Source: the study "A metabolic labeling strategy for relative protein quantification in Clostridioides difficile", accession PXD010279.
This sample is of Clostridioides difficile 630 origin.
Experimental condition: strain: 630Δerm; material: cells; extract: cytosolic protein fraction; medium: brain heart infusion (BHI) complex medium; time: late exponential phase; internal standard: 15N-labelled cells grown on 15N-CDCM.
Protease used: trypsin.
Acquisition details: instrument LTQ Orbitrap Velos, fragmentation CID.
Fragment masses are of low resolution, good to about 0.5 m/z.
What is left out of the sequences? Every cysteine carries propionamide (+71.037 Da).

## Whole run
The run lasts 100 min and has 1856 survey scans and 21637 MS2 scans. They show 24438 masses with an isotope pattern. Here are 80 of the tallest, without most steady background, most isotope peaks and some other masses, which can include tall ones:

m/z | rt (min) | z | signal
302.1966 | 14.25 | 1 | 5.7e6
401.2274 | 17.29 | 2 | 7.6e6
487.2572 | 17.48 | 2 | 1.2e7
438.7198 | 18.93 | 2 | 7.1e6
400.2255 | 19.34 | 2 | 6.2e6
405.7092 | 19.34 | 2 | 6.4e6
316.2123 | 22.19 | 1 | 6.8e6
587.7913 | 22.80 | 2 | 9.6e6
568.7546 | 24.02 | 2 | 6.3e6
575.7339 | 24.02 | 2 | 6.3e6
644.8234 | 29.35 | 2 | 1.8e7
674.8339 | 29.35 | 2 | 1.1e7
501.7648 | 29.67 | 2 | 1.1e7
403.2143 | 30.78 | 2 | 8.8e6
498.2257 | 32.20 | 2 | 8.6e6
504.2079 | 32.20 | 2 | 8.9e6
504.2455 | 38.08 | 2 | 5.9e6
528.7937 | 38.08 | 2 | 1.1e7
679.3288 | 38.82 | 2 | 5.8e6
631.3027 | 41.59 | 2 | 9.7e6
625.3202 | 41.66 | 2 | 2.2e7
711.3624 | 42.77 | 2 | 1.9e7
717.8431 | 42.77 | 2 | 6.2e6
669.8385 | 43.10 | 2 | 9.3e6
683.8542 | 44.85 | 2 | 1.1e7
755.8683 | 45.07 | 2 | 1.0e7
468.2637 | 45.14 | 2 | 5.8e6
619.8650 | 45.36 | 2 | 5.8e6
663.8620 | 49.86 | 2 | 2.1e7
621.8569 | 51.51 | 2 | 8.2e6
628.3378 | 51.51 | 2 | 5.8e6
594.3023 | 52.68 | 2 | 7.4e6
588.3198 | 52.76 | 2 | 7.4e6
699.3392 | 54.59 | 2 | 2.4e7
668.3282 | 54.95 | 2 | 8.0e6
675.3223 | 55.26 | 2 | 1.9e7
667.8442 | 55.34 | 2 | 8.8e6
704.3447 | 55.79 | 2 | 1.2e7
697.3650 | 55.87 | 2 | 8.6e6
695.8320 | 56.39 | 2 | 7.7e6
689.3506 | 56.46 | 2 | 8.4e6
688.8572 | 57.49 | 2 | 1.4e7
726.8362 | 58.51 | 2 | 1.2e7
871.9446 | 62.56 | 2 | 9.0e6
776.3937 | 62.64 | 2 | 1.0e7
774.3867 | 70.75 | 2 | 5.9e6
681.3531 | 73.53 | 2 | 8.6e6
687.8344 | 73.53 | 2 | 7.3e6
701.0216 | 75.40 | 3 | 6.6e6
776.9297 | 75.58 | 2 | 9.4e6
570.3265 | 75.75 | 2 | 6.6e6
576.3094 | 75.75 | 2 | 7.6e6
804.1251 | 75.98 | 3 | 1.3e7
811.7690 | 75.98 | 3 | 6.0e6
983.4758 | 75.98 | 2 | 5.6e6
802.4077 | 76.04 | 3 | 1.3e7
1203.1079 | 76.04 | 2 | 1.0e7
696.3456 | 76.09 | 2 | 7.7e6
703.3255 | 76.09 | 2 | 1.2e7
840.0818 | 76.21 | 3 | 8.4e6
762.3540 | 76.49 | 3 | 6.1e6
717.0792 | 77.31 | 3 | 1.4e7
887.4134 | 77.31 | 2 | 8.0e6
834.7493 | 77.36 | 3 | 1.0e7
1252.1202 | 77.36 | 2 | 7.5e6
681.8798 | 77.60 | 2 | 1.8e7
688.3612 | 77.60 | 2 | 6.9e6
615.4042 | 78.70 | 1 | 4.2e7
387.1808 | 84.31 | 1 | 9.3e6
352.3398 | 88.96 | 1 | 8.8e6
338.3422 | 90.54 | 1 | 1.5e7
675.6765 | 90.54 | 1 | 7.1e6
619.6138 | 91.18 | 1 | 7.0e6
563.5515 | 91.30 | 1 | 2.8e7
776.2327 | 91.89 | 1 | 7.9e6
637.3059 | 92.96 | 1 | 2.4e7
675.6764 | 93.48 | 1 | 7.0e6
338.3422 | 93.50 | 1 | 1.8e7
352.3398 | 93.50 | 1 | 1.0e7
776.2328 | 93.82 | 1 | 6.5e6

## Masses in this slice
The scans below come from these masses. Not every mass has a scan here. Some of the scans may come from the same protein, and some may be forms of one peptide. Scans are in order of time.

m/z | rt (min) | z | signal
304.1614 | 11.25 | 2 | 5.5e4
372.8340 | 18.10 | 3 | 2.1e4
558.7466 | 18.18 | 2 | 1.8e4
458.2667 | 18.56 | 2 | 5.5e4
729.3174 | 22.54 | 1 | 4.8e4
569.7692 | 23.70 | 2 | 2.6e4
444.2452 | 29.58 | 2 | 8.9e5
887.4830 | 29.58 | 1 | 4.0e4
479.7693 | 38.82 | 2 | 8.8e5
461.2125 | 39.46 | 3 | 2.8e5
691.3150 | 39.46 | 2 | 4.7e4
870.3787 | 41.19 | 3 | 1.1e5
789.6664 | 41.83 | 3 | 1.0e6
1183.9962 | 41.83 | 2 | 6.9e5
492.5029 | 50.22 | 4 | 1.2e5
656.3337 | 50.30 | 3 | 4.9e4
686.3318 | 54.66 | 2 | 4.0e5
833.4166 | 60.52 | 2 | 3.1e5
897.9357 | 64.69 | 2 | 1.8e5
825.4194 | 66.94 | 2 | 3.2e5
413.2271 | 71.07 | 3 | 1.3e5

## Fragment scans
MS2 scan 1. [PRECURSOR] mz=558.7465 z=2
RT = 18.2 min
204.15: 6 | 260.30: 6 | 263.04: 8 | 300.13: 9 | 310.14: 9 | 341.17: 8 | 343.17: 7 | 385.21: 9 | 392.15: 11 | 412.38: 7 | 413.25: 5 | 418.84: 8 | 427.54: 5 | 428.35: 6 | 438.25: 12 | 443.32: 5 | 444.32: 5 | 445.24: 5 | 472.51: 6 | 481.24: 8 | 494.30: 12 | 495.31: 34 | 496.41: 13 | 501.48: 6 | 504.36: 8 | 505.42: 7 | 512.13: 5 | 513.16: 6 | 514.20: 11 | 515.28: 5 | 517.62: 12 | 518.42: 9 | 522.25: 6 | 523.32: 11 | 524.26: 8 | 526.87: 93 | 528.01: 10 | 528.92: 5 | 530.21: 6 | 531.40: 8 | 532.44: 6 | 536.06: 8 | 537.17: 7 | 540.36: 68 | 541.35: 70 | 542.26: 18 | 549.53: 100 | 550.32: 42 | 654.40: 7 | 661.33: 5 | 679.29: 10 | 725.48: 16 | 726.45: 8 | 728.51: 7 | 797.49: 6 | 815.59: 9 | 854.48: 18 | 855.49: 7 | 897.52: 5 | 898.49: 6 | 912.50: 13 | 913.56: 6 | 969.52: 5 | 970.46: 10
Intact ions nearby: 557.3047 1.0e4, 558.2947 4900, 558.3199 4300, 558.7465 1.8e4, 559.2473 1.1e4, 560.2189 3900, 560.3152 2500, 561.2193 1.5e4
Peak assignments: y2 +YK 310.14, y3 +K 438.25, y5 +TD 654.40, y6 +A 725.48, y7 +E 854.48, y8 +D 969.52, b2 +M(ox)D 263.04, b3 +E 392.15, b6 +ATD 679.29, b8 +KY 970.46, b6-H2O 661.33, p-H2O^2+ 549.53, y6 13C 726.45, y7 13C 855.49
First choice: M(ox)DEATDKYK 99%
From: Anaerobic ribonucleoside triphosphate reductase (nrdD, Q18CJ6)

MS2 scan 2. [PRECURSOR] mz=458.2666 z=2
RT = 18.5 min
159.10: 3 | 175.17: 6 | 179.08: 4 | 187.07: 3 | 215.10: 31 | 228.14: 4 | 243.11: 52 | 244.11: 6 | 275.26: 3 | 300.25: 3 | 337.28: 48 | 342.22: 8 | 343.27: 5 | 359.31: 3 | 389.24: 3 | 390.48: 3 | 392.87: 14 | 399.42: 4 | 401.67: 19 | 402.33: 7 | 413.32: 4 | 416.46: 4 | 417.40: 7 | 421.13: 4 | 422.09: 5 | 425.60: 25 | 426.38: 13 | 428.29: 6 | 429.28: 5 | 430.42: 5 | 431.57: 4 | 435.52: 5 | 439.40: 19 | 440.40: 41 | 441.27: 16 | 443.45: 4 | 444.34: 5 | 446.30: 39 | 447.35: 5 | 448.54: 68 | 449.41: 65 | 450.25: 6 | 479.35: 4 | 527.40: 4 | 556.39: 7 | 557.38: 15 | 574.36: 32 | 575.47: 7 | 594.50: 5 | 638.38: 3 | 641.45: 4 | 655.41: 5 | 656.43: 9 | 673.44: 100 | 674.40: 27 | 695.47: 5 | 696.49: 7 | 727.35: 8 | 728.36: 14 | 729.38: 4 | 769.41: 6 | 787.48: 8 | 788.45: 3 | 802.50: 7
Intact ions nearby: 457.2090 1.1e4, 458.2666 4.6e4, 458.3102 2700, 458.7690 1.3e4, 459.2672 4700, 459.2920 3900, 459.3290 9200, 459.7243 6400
Peak assignments: y2 +KK 275.26, y3 +N 389.24, y4 +G 446.30, y5 +Q 574.36, y6 +V 673.44, y6^2+ 337.28, y7 +E 802.50, y7^2+ 401.67, b2 +LE 243.11, b3 +V 342.22, b5 +QG 527.40, b6 +N 641.45, b7 +K 769.41, y4-H2O 428.29, y5-H2O 556.39, y5-NH3 557.38, y6-H2O 655.41, y6-NH3 656.43, y7-H2O^2+ 392.87, a2 215.10, y4 13C 447.35, y5 13C 575.47, y6 13C 674.40
First choice: LEVQGNKK 99%
From: Anaerobic ribonucleoside triphosphate reductase (nrdD, Q18CJ6)

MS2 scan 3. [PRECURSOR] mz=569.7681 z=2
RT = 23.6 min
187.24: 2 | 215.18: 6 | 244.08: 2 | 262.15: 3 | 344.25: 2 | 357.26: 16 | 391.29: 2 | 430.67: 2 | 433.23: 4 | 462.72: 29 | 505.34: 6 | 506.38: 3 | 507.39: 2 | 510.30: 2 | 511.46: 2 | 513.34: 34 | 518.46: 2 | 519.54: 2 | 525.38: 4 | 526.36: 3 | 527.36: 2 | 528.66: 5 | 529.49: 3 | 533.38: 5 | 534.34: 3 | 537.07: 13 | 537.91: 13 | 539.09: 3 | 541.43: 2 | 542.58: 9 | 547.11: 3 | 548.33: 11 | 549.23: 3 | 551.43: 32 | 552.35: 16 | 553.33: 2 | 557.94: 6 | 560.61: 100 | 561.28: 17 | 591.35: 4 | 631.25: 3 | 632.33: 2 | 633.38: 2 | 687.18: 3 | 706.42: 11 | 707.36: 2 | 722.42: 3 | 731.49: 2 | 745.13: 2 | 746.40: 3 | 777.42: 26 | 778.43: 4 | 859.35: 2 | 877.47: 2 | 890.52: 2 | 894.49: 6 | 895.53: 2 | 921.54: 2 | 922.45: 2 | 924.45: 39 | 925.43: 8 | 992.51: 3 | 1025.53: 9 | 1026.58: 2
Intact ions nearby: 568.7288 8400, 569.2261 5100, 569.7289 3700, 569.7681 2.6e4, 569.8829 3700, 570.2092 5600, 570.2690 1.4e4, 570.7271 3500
Peak assignments: y2 +DK 262.15, y5 +ESI 591.35, y6 +D 706.42, y7 +A 777.42, y8 +M(ox) 924.45, y8^2+ 462.72, y9 +T 1025.53, y9^2+ 513.34, b2 +IT 215.18, b4 +M(ox)A 433.23, b5 +D 548.33, b8 +ESI 877.47, b9 +D 992.51, y3-H2O 357.26, b3-H2O 344.25, b7-H2O 746.40, b8-H2O 859.35, a2 187.24, p-H2O^2+ 560.61, b5 13C 549.23, y6 13C 707.36, y7 13C 778.43, y8 13C 925.43, y9 13C 1026.58
First choice: ITM(ox)ADESIDK 99%
From: Cell surface protein cwp19 (cwp19, Q183K2)

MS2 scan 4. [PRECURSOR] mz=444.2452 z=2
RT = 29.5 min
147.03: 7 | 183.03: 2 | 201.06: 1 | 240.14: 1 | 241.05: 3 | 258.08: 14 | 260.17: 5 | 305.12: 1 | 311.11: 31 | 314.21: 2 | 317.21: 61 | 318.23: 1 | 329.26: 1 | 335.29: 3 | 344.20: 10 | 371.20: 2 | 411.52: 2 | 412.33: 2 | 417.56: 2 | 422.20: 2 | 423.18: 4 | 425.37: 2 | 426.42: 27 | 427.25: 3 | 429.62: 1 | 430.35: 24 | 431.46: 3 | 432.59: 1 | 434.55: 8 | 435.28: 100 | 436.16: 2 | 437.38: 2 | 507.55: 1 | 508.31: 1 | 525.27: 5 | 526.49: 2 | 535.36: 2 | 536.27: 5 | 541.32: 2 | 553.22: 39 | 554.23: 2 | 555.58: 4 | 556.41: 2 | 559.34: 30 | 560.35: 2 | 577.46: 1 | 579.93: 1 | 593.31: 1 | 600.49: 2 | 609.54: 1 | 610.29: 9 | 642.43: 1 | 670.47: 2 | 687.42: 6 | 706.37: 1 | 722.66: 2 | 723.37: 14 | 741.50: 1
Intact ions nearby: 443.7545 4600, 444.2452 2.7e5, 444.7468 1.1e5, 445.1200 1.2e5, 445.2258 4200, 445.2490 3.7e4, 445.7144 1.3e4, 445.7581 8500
Peak assignments: y1 +K 147.03, y2 +L 260.17, y3 +G 317.21, y4 +L 430.35, y5 +E 559.34, y6 +Q 687.42, y6^2+ 344.20, y4-H2O 412.33, y6-H2O^2+ 335.29, b2-H2O 183.03, b3-H2O 311.11, b5-H2O 553.22, b6-H2O 610.29, b7-H2O 723.37, p-H2O^2+ 435.28, y4 13C 431.46, y5 13C 560.35
First choice: EAQELGLK 99%
From: Anaerobic ribonucleoside triphosphate reductase (nrdD, Q18CJ6)

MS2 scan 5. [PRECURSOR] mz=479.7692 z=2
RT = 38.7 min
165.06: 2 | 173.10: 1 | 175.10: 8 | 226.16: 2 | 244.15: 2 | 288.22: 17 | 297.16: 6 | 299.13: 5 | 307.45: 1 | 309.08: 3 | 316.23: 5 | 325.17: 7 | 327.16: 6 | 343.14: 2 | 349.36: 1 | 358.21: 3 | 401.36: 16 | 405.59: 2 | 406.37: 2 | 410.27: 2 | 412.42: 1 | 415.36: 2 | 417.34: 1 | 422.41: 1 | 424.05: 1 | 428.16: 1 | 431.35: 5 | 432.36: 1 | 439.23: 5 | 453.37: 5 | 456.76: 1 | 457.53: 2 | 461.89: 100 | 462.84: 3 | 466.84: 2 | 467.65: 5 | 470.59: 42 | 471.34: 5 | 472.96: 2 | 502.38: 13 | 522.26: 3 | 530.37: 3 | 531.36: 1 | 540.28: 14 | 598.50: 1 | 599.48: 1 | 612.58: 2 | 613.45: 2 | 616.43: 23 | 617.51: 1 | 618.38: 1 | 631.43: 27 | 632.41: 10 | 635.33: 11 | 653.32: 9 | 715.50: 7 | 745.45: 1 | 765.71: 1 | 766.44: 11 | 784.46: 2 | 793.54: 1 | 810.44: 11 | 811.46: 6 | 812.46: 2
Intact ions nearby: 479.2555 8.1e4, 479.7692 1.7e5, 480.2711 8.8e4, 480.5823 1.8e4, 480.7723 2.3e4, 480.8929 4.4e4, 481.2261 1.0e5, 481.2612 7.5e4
Peak assignments: y1 +R 175.10, y2 +L 288.22, y3 +L 401.36, y4 +T 502.38, y5 +N 616.43, y6 +V 715.50, y6^2+ 358.21, b3-H2O 325.17, b4-H2O 439.23, b5-H2O 540.28, b6-H2O 653.32, b7-H2O 766.44, a5 530.37, p-H2O^2+ 470.59, y5 13C 617.51
First choice: ENVNTLLR 99%
From: Cell surface protein cwp19 (cwp19, Q183K2)

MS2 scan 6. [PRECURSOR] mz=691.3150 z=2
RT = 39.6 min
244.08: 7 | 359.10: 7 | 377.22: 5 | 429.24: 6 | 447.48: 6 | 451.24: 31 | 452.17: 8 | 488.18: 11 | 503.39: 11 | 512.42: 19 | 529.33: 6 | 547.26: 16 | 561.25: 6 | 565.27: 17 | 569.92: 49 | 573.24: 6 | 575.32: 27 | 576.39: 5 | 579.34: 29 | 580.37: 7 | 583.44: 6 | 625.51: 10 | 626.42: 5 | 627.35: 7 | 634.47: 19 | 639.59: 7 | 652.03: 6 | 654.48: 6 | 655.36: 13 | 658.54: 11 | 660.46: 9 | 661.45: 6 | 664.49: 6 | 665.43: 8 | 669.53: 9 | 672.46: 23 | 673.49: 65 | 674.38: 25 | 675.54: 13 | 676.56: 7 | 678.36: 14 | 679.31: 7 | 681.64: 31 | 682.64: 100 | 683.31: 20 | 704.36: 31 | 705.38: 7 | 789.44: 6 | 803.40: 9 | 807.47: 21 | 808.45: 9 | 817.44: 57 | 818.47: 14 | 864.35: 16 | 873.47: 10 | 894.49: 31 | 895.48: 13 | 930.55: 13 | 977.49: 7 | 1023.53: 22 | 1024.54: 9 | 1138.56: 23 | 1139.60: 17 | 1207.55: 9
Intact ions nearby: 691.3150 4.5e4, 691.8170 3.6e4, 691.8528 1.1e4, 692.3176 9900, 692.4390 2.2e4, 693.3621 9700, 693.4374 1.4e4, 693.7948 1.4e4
Peak assignments: y3 +FER 451.24, y4 +K 579.34, y6 +DI 807.47, y7 +S 894.49, y8 +E 1023.53, y8^2+ 512.42, y9 +D 1138.56, y9^2+ 569.92, y10^2+ +E 634.47, b2 +NE 244.08, b3 +D 359.10, b4 +E 488.18, b5 +S 575.32, b7 +DI 803.40, b10 +KFE 1207.55, y6-H2O 789.44, y8-H2O^2+ 503.39, a5 547.26, p-H2O^2+ 682.64, y3 13C 452.17, b5 13C 576.39, y4 13C 580.37, y6 13C 808.45, y7 13C 895.48, y8 13C 1024.54, y9 13C 1139.60
First choice: NEDESDIKFER 99%
From: Anaerobic ribonucleoside triphosphate reductase (nrdD, Q18CJ6)

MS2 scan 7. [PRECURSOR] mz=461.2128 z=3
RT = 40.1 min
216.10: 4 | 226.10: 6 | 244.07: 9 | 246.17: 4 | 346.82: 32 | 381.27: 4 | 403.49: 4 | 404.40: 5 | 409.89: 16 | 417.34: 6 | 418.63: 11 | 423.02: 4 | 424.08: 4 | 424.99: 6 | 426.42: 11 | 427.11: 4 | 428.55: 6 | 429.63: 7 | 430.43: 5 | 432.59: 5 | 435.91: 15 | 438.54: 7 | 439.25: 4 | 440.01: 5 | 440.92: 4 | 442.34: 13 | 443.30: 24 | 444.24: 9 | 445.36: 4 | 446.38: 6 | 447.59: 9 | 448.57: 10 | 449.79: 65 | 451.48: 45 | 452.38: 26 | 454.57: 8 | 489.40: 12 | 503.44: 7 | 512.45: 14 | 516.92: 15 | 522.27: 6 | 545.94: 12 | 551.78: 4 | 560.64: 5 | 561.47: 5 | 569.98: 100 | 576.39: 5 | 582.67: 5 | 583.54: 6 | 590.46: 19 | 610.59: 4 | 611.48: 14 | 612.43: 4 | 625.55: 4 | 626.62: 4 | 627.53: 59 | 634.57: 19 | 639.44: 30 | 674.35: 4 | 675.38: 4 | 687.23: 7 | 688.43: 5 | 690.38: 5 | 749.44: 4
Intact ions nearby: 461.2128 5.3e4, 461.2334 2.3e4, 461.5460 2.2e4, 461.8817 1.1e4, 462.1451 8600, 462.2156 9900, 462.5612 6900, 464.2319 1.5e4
Same neutral mass as scan 6, in a different charge state and at about the same time. Shared peaks include that scan's b2, y3, y8^2+, y9^2+ and y10^2+.
Peak assignments: y3 +FER 451.48, y5^2+ +IK 346.82, y7^2+ +SD 447.59, y8^2+ +E 512.45, y9^2+ +D 569.98, y10^2+ +E 634.57, b2 +NE 244.07, a2 216.10
First choice: NEDESDIKFER 99%
From: Anaerobic ribonucleoside triphosphate reductase (nrdD, Q18CJ6)

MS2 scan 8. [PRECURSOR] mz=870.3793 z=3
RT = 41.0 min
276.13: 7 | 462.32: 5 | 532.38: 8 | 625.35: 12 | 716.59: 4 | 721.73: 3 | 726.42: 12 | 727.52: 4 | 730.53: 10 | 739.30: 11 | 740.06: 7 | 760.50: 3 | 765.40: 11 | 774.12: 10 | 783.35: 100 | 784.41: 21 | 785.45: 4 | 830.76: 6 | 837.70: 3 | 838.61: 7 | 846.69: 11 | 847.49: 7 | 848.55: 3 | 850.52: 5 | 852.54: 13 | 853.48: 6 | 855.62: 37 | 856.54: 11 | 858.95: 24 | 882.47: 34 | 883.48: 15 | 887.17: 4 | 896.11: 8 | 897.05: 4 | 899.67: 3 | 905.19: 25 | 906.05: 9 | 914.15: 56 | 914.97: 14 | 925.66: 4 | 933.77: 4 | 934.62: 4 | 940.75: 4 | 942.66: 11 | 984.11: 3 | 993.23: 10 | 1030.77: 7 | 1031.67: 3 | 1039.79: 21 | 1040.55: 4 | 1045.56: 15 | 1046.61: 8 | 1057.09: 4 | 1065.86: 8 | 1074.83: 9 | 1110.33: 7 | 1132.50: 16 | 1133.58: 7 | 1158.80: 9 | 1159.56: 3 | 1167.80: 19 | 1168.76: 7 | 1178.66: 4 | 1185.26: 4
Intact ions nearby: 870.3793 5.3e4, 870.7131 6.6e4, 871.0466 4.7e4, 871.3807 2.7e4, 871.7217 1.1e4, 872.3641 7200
Peak assignments: y2 +TR 276.13, y4 +AD 462.32, y5 +Y 625.35, y6 +T 726.42, y7 +G 783.35, y8 +V 882.47, y9 +Y 1045.56, y10 +S 1132.50, y14^2+ 760.50, y20^2+ 1039.79, b5 532.38, b15^2+ 739.30, b18^2+ +SYV 914.15, b19^2+ +G 942.66, b20^2+ +T 993.23, b21^2+ +Y 1074.83, b23^2+ +AD 1167.80, y7-H2O 765.40, b17-H2O^2+ 855.62, b15-H2O^2+ or b7 730.53, y6 13C 727.52, y7 13C 784.41, y8 13C 883.48, y9 13C 1046.61, y10 13C 1133.58
First choice: NKSSDPTGSDTSGNESYVGTYADTR 99%
From: Cell surface protein cwp19 (cwp19, Q183K2)

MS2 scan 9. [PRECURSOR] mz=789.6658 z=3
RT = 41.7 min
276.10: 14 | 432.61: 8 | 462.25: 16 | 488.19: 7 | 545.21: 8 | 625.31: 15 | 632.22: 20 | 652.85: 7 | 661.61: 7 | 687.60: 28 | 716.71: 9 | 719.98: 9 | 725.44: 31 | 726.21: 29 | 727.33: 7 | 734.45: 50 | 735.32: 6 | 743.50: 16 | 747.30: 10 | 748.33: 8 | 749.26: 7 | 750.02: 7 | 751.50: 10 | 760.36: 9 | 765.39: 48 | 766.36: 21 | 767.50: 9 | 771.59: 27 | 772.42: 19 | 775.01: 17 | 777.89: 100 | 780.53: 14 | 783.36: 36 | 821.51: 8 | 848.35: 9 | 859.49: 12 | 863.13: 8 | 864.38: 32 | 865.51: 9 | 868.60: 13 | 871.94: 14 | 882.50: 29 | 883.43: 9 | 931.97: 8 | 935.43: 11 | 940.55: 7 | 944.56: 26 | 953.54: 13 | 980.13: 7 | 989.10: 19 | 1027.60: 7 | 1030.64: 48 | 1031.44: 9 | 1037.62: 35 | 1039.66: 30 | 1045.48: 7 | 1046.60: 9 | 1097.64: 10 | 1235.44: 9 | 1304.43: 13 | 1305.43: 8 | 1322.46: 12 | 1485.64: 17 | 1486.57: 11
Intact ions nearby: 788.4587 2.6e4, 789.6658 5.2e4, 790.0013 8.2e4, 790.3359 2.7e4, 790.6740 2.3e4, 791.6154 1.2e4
Compared with scan 8, this peptide measures about 242.14 Da lighter. The peaks in common include scan 8's y2, y4, y5, y7, y8, y9, y14^2+ and y20^2+. Moved by the same mass, divided by the ion's charge: scan 8's b19^2+ to 821.51 (b17^2+ here), b20^2+ to 871.94 (b18^2+ here), b21^2+ to 953.54 (b19^2+ here), b23^2+ to 1046.60 (b21^2+ here).
Peak assignments: y2 +TR 276.10, y4 +AD 462.25, y5 +Y 625.31, y7 +GT 783.36, y8 +V 882.50, y9 +Y 1045.48, y13^2+ 716.71, y14^2+ +S 760.36, y16^2+ +DT 868.60, y18^2+ +GS 940.55, y20^2+ +PT 1039.66, b5 488.19, b6 +G 545.21, b7 +S 632.22, b8 +D 747.30, b9 +T 848.35, b10 +S 935.43, b13 +GNE 1235.44, b14 +S 1322.46, b14^2+ 661.61, b15 +Y 1485.64, b15^2+ 743.50, b17^2+ +VG 821.51, b18^2+ +T 871.94, b19^2+ +Y 953.54, b20^2+ +A 989.10, b21^2+ +D 1046.60, y7-H2O 765.39, y8-H2O 864.38, y9-H2O 1027.60, y14-H2O^2+ 751.50, y16-H2O^2+ 859.49, y20-H2O^2+ 1030.64, b14-H2O 1304.43, b14-H2O^2+ 652.85, b15-H2O^2+ 734.45, b18-H2O^2+ 863.13, b19-H2O^2+ 944.56, b20-H2O^2+ 980.13, b21-H2O^2+ 1037.62, y7-H2O 13C 766.36, y8-H2O 13C 865.51, y8 13C 883.43, b14-H2O 13C 1305.43, b15 13C 1486.57
First choice: SSDPTGSDTSGNESYVGTYADTR 99%
From: Cell surface protein cwp19 (cwp19, Q183K2)

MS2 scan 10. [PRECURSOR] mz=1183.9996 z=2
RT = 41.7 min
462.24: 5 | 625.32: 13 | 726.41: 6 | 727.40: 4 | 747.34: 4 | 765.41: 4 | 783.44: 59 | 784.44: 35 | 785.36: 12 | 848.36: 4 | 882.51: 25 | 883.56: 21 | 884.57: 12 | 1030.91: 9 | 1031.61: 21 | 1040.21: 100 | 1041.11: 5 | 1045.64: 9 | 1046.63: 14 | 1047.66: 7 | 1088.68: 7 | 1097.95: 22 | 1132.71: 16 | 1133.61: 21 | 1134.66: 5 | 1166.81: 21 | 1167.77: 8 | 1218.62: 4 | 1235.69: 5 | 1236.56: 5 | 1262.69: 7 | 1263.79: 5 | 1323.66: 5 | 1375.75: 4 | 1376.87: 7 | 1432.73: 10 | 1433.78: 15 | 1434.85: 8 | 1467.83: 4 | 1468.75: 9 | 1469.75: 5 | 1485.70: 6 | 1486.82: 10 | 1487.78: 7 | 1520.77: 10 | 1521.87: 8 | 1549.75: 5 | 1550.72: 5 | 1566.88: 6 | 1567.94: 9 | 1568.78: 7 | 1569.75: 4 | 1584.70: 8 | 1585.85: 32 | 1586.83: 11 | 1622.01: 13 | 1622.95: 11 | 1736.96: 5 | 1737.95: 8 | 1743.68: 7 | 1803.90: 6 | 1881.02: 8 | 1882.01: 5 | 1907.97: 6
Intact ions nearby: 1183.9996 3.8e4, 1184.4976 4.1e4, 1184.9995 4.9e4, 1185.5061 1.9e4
The same neutral mass as scan 9, at another charge and at about the same time. The peaks in common include that scan's b9, b13, b15, y4, y5, y7, y8 and y9.
Peak assignments: y4 462.24, y5 +Y 625.32, y6 +T 726.41, y7 +G 783.44, y8 +V 882.51, y9 +Y 1045.64, y10 +S 1132.71, y12 +NE 1375.75, y13 +G 1432.73, b8 747.34, b9 +T 848.36, b13 1235.69, b15 +SY 1485.70, b16 +V 1584.70, y7-H2O 765.41, b13-NH3 1218.62, b15-NH3 1468.75, y7 13C 784.44, b13 13C 1236.56, b15-NH3 13C 1469.75
First choice: SSDPTGSDTSGNESYVGTYADTR 99%
From: Cell surface protein cwp19 (cwp19, Q183K2)

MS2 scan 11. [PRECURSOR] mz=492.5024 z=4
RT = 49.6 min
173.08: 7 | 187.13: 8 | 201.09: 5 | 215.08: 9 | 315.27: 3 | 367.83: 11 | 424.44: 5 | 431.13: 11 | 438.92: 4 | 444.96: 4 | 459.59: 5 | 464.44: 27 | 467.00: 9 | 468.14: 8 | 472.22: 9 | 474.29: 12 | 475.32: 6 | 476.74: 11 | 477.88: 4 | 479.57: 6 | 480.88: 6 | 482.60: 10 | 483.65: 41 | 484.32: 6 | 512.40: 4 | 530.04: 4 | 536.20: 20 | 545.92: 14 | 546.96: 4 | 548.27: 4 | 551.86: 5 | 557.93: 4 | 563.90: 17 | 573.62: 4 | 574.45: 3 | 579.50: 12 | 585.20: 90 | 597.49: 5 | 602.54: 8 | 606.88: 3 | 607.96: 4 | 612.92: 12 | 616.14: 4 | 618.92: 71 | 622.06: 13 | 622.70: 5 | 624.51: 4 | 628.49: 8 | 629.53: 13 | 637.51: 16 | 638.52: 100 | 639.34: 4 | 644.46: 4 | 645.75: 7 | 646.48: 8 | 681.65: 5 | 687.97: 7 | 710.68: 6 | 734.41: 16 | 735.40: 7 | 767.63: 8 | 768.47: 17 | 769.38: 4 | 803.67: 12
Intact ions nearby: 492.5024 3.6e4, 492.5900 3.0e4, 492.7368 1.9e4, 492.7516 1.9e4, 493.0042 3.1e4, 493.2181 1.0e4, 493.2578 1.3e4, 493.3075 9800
Peak assignments: y3 +PAK 315.27, y7 734.41, y7^2+ 367.83, y10^2+ +DKL 545.92, y11^2+ +I 602.54, y12^3+ +S 431.13, y13^3+ +E 474.29, y15^2+ +AD 803.67, y15^3+ 536.20, y16^3+ +M(ox) 585.20, y17^3+ +T 618.92, b2 +IT 215.08, a2 187.13, y6 or y12-NH3^2+ 637.51, y7 13C 735.40
First choice: ITM(ox)ADESIDKLPANHPAK 99%
From: Cell surface protein cwp19 (cwp19, Q183K2)

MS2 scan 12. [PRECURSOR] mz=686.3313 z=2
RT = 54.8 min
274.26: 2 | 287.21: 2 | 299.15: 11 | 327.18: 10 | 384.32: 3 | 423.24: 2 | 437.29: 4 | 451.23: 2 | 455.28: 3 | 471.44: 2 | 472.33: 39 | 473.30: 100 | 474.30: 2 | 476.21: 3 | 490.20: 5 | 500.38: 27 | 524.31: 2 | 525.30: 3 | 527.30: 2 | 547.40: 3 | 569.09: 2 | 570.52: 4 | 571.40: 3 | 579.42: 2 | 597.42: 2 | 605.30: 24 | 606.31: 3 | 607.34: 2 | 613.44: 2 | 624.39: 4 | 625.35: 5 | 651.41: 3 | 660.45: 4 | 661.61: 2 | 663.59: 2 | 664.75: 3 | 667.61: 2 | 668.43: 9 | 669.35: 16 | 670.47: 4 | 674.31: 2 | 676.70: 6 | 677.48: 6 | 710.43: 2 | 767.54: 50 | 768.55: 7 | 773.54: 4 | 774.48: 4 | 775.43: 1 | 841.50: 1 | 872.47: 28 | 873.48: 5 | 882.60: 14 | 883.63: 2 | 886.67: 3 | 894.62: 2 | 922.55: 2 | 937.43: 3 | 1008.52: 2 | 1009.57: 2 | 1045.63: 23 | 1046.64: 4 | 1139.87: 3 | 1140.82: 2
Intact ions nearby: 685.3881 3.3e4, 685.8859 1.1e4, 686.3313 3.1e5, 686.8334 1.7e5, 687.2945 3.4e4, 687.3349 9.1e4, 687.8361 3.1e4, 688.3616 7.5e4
Peak assignments: y2 +VR 274.26, y4 +PE 500.38, y7 +PGL 767.54, y7^2+ 384.32, y8 +D 882.60, y9 +Y 1045.63, b2 +YY 327.18, b3 +Y 490.20, b4 +D 605.30, b7 +PGL 872.47, b3-H2O 472.33, a2 299.15, p-H2O^2+ 677.48, b4 13C 606.31, y7 13C 768.55, b7 13C 873.48, y8 13C 883.63, y9 13C 1046.64
First choice: YYYDPGLPEVR 99%
From: Cell surface protein cwp19 (cwp19, Q183K2)

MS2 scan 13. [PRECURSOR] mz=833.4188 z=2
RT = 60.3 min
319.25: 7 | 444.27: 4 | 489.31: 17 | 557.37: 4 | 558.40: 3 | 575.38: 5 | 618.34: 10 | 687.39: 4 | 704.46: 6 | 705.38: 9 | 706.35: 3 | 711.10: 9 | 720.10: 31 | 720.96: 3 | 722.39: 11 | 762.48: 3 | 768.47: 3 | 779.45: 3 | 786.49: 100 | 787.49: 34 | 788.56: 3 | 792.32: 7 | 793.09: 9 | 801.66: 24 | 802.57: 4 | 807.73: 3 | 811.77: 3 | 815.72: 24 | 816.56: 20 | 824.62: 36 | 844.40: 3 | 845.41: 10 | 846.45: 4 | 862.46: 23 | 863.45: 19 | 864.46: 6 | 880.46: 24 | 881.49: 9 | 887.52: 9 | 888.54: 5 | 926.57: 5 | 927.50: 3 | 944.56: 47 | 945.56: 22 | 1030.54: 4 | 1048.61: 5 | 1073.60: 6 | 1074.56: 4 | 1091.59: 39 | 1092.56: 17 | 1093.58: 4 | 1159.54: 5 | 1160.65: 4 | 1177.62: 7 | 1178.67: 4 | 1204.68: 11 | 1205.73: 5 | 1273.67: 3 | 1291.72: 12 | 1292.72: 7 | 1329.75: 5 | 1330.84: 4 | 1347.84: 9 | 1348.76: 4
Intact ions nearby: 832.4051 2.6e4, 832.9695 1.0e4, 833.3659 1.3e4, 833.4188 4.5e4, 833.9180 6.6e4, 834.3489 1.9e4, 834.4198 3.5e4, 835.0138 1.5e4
Peak assignments: y3 +SGR 319.25, y5 +GL 489.31, y6 +E 618.34, y8 +PA 786.49, y9 +T 887.52, y10 +G 944.56, y11 +M(ox) 1091.59, y12 +L 1204.68, y13 +S 1291.72, y14^2+ +F 720.10, b5 575.38, b6 +M(ox) 722.39, b7 +G 779.45, b8 +T 880.46, b10 +PA 1048.61, b11 +E 1177.62, b13 +GL 1347.84, y8-H2O 768.47, y10-H2O 926.57, y11-H2O 1073.60, y13-H2O 1273.67, y14-H2O^2+ 711.10, b5-H2O 557.37, b6-H2O 704.46, b6-NH3 705.38, b7-NH3 762.48, b8-H2O 862.46, b10-H2O 1030.54, b11-H2O 1159.54, b13-H2O 1329.75, p-H2O^2+ 824.62, b6-NH3 13C 706.35, y8 13C 787.49, b8 13C 881.49, y9 13C 888.54, y10 13C 945.56, y11 13C 1092.56, b11 13C 1178.67, y12 13C 1205.73, y13 13C 1292.72, b13 13C 1348.76
First choice: LNFSLM(ox)GTPAEGLSGR 99%
From: Anaerobic ribonucleoside triphosphate reductase (nrdD, Q18CJ6)

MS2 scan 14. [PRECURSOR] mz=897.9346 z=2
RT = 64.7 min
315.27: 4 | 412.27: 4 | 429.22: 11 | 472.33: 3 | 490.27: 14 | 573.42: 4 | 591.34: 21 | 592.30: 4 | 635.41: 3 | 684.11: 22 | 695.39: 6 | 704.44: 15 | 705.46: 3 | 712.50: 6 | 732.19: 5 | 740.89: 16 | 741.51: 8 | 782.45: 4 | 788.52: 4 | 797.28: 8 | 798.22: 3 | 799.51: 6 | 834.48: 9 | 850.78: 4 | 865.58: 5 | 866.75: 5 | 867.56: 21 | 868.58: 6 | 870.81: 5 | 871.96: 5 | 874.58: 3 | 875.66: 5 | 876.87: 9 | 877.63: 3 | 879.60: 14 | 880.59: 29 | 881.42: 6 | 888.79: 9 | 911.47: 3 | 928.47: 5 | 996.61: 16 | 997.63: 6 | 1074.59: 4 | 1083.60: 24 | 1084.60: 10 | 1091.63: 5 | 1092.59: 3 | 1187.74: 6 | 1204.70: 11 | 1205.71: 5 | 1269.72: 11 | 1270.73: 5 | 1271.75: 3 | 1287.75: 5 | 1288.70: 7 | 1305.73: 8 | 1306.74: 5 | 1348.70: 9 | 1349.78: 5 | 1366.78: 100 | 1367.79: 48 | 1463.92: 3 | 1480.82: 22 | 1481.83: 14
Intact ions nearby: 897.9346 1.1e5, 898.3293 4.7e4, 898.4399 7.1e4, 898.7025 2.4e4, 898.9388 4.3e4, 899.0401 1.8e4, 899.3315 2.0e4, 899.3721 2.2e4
Peak assignments: y5 490.27, y6 +T 591.34, y7 +L 704.44, y8 +Y 867.56, y9 +E 996.61, y10 +S 1083.60, y11 +W 1269.72, y11^2+ 635.41, y12 +P 1366.78, y12^2+ 684.11, y13 +N 1480.82, y13^2+ 740.89, b4 429.22, b6 +PW 712.50, b7 +S 799.51, b8 +E 928.47, b9 +Y 1091.63, b10 +L 1204.70, b11 +T 1305.73, y5-H2O 472.33, y6-H2O 573.42, y12-H2O 1348.70, b4-NH3 412.27, b6-NH3 695.39, b7-NH3 782.45, b8-NH3 911.47, b9-NH3 1074.59, b10-NH3 1187.74, b11-H2O 1287.75, b11-NH3 1288.70, p-H2O^2+ 888.79, y6 13C 592.30, y7 13C 705.46, y8 13C 868.58, y9 13C 997.63, y10 13C 1084.60, b9 13C 1092.59, b10 13C 1205.71, y11 13C 1270.73, b11 13C 1306.74, y12 13C 1367.79, y13 13C 1481.83
First choice: SNINPWSEYLTGTQGK 99%
From: Cell surface protein cwp19 (cwp19, Q183K2)

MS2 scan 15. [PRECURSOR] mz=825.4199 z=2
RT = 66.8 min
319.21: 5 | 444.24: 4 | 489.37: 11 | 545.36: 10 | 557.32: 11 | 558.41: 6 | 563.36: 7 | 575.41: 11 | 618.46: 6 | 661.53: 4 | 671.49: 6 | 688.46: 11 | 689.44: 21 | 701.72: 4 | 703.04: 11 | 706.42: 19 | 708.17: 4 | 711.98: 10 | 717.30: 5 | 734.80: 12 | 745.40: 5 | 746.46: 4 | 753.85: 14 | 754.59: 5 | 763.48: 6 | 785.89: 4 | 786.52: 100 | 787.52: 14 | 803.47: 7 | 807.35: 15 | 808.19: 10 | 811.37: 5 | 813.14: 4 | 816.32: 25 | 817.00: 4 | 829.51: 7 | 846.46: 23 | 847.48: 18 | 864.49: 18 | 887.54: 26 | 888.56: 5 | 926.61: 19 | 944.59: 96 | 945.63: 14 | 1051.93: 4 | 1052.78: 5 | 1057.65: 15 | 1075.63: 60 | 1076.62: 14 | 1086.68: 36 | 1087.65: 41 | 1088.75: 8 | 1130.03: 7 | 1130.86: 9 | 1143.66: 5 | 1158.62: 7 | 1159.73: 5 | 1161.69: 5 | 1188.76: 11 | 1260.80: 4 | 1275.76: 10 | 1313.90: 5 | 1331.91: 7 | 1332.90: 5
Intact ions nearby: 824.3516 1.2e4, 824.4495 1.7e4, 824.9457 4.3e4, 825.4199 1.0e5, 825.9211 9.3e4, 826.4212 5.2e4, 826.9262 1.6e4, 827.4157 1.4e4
Relative to scan 13, this peptide measures about 16.00 Da lighter. The peaks in common include scan 13's b5, y3, y5, y6, y8, y9 and y10. Shifted by that mass: that scan's b6 to 706.42, b7 to 763.48, b8 to 864.49, b11 to 1161.69, y11 to 1075.63.
Peak assignments: y3 +SGR 319.21, y5 +GL 489.37, y6 +E 618.46, y8 +PA 786.52, y9 +T 887.54, y10 +G 944.59, y11 +M 1075.63, y12 +L 1188.76, y13 +S 1275.76, y14^2+ +F 711.98, b5 575.41, b6 +M 706.42, b7 +G 763.48, b8 +T 864.49, b11 +PAE 1161.69, y7-H2O 671.49, y10-H2O 926.61, y11-H2O 1057.65, y14-H2O^2+ 703.04, b5-H2O 557.32, b6-H2O 688.46, b7-H2O 745.40, b8-H2O 846.46, b11-H2O 1143.66, y7 or b6-NH3 689.44, p-H2O^2+ 816.32, y8 13C 787.52, y9 13C 888.56, y10 13C 945.63, y11 13C 1076.62
First choice: LNFSLMGTPAEGLSGR 99%
From: Anaerobic ribonucleoside triphosphate reductase (nrdD, Q18CJ6)

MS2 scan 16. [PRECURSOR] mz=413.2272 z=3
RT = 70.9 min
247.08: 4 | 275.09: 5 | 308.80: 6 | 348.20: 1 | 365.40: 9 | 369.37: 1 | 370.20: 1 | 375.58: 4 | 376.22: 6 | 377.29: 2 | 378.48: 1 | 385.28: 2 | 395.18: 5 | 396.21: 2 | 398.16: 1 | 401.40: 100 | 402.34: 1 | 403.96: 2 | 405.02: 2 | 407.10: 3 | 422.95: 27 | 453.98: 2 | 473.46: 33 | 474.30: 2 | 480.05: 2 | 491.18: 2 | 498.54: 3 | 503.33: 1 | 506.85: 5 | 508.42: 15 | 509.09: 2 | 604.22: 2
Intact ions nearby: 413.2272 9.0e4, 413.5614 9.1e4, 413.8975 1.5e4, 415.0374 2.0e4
Peak assignments: y5^2+ 308.80, y6^2+ +L 365.40, y7^2+ +D 422.95, y8^2+ +T 473.46, b2-H2O 275.09, b3-H2O 376.22, b3-H2O 13C 377.29
First choice: EYTDLLDKLK 99%
From: Cell surface protein cwp19 (cwp19, Q183K2)

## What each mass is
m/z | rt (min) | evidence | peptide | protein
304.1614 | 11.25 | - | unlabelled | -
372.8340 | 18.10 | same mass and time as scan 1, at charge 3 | M(ox)DEATDKYK | nrdD
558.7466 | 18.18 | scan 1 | M(ox)DEATDKYK | nrdD
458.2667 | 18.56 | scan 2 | LEVQGNKK | nrdD
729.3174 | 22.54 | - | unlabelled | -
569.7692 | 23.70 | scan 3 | ITM(ox)ADESIDK | cwp19
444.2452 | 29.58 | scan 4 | EAQELGLK | nrdD
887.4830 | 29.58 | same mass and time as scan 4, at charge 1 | EAQELGLK | nrdD
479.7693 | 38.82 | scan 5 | ENVNTLLR | cwp19
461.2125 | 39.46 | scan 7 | NEDESDIKFER | nrdD
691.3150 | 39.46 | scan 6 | NEDESDIKFER | nrdD
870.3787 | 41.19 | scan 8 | NKSSDPTGSDTSGNESYVGTYADTR | cwp19
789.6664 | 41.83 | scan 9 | SSDPTGSDTSGNESYVGTYADTR | cwp19
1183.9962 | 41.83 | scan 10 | SSDPTGSDTSGNESYVGTYADTR | cwp19
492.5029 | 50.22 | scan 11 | ITM(ox)ADESIDKLPANHPAK | cwp19
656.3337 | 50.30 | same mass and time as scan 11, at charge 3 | ITM(ox)ADESIDKLPANHPAK | cwp19
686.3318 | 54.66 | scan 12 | YYYDPGLPEVR | cwp19
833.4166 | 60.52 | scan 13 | LNFSLM(ox)GTPAEGLSGR | nrdD
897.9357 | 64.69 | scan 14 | SNINPWSEYLTGTQGK | cwp19
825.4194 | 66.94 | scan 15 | LNFSLMGTPAEGLSGR | nrdD
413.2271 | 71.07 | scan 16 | EYTDLLDKLK | cwp19

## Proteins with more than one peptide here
- Scans 1, 2, 4, 6, 7, 13 and 15: 5 peptides of Anaerobic ribonucleoside triphosphate reductase (nrdD, Q18CJ6). These scans cover residues 524-531, 589-596, 605-629 and 743-753 of its 783 residues.
- Scans 3, 5, 8, 9, 10, 11, 12, 14 and 16: 8 peptides of Cell surface protein cwp19 (cwp19, Q183K2). These scans cover residues 58-67, 88-103, 133-150, 163-173, 225-232 and 257-281 of its 703 residues.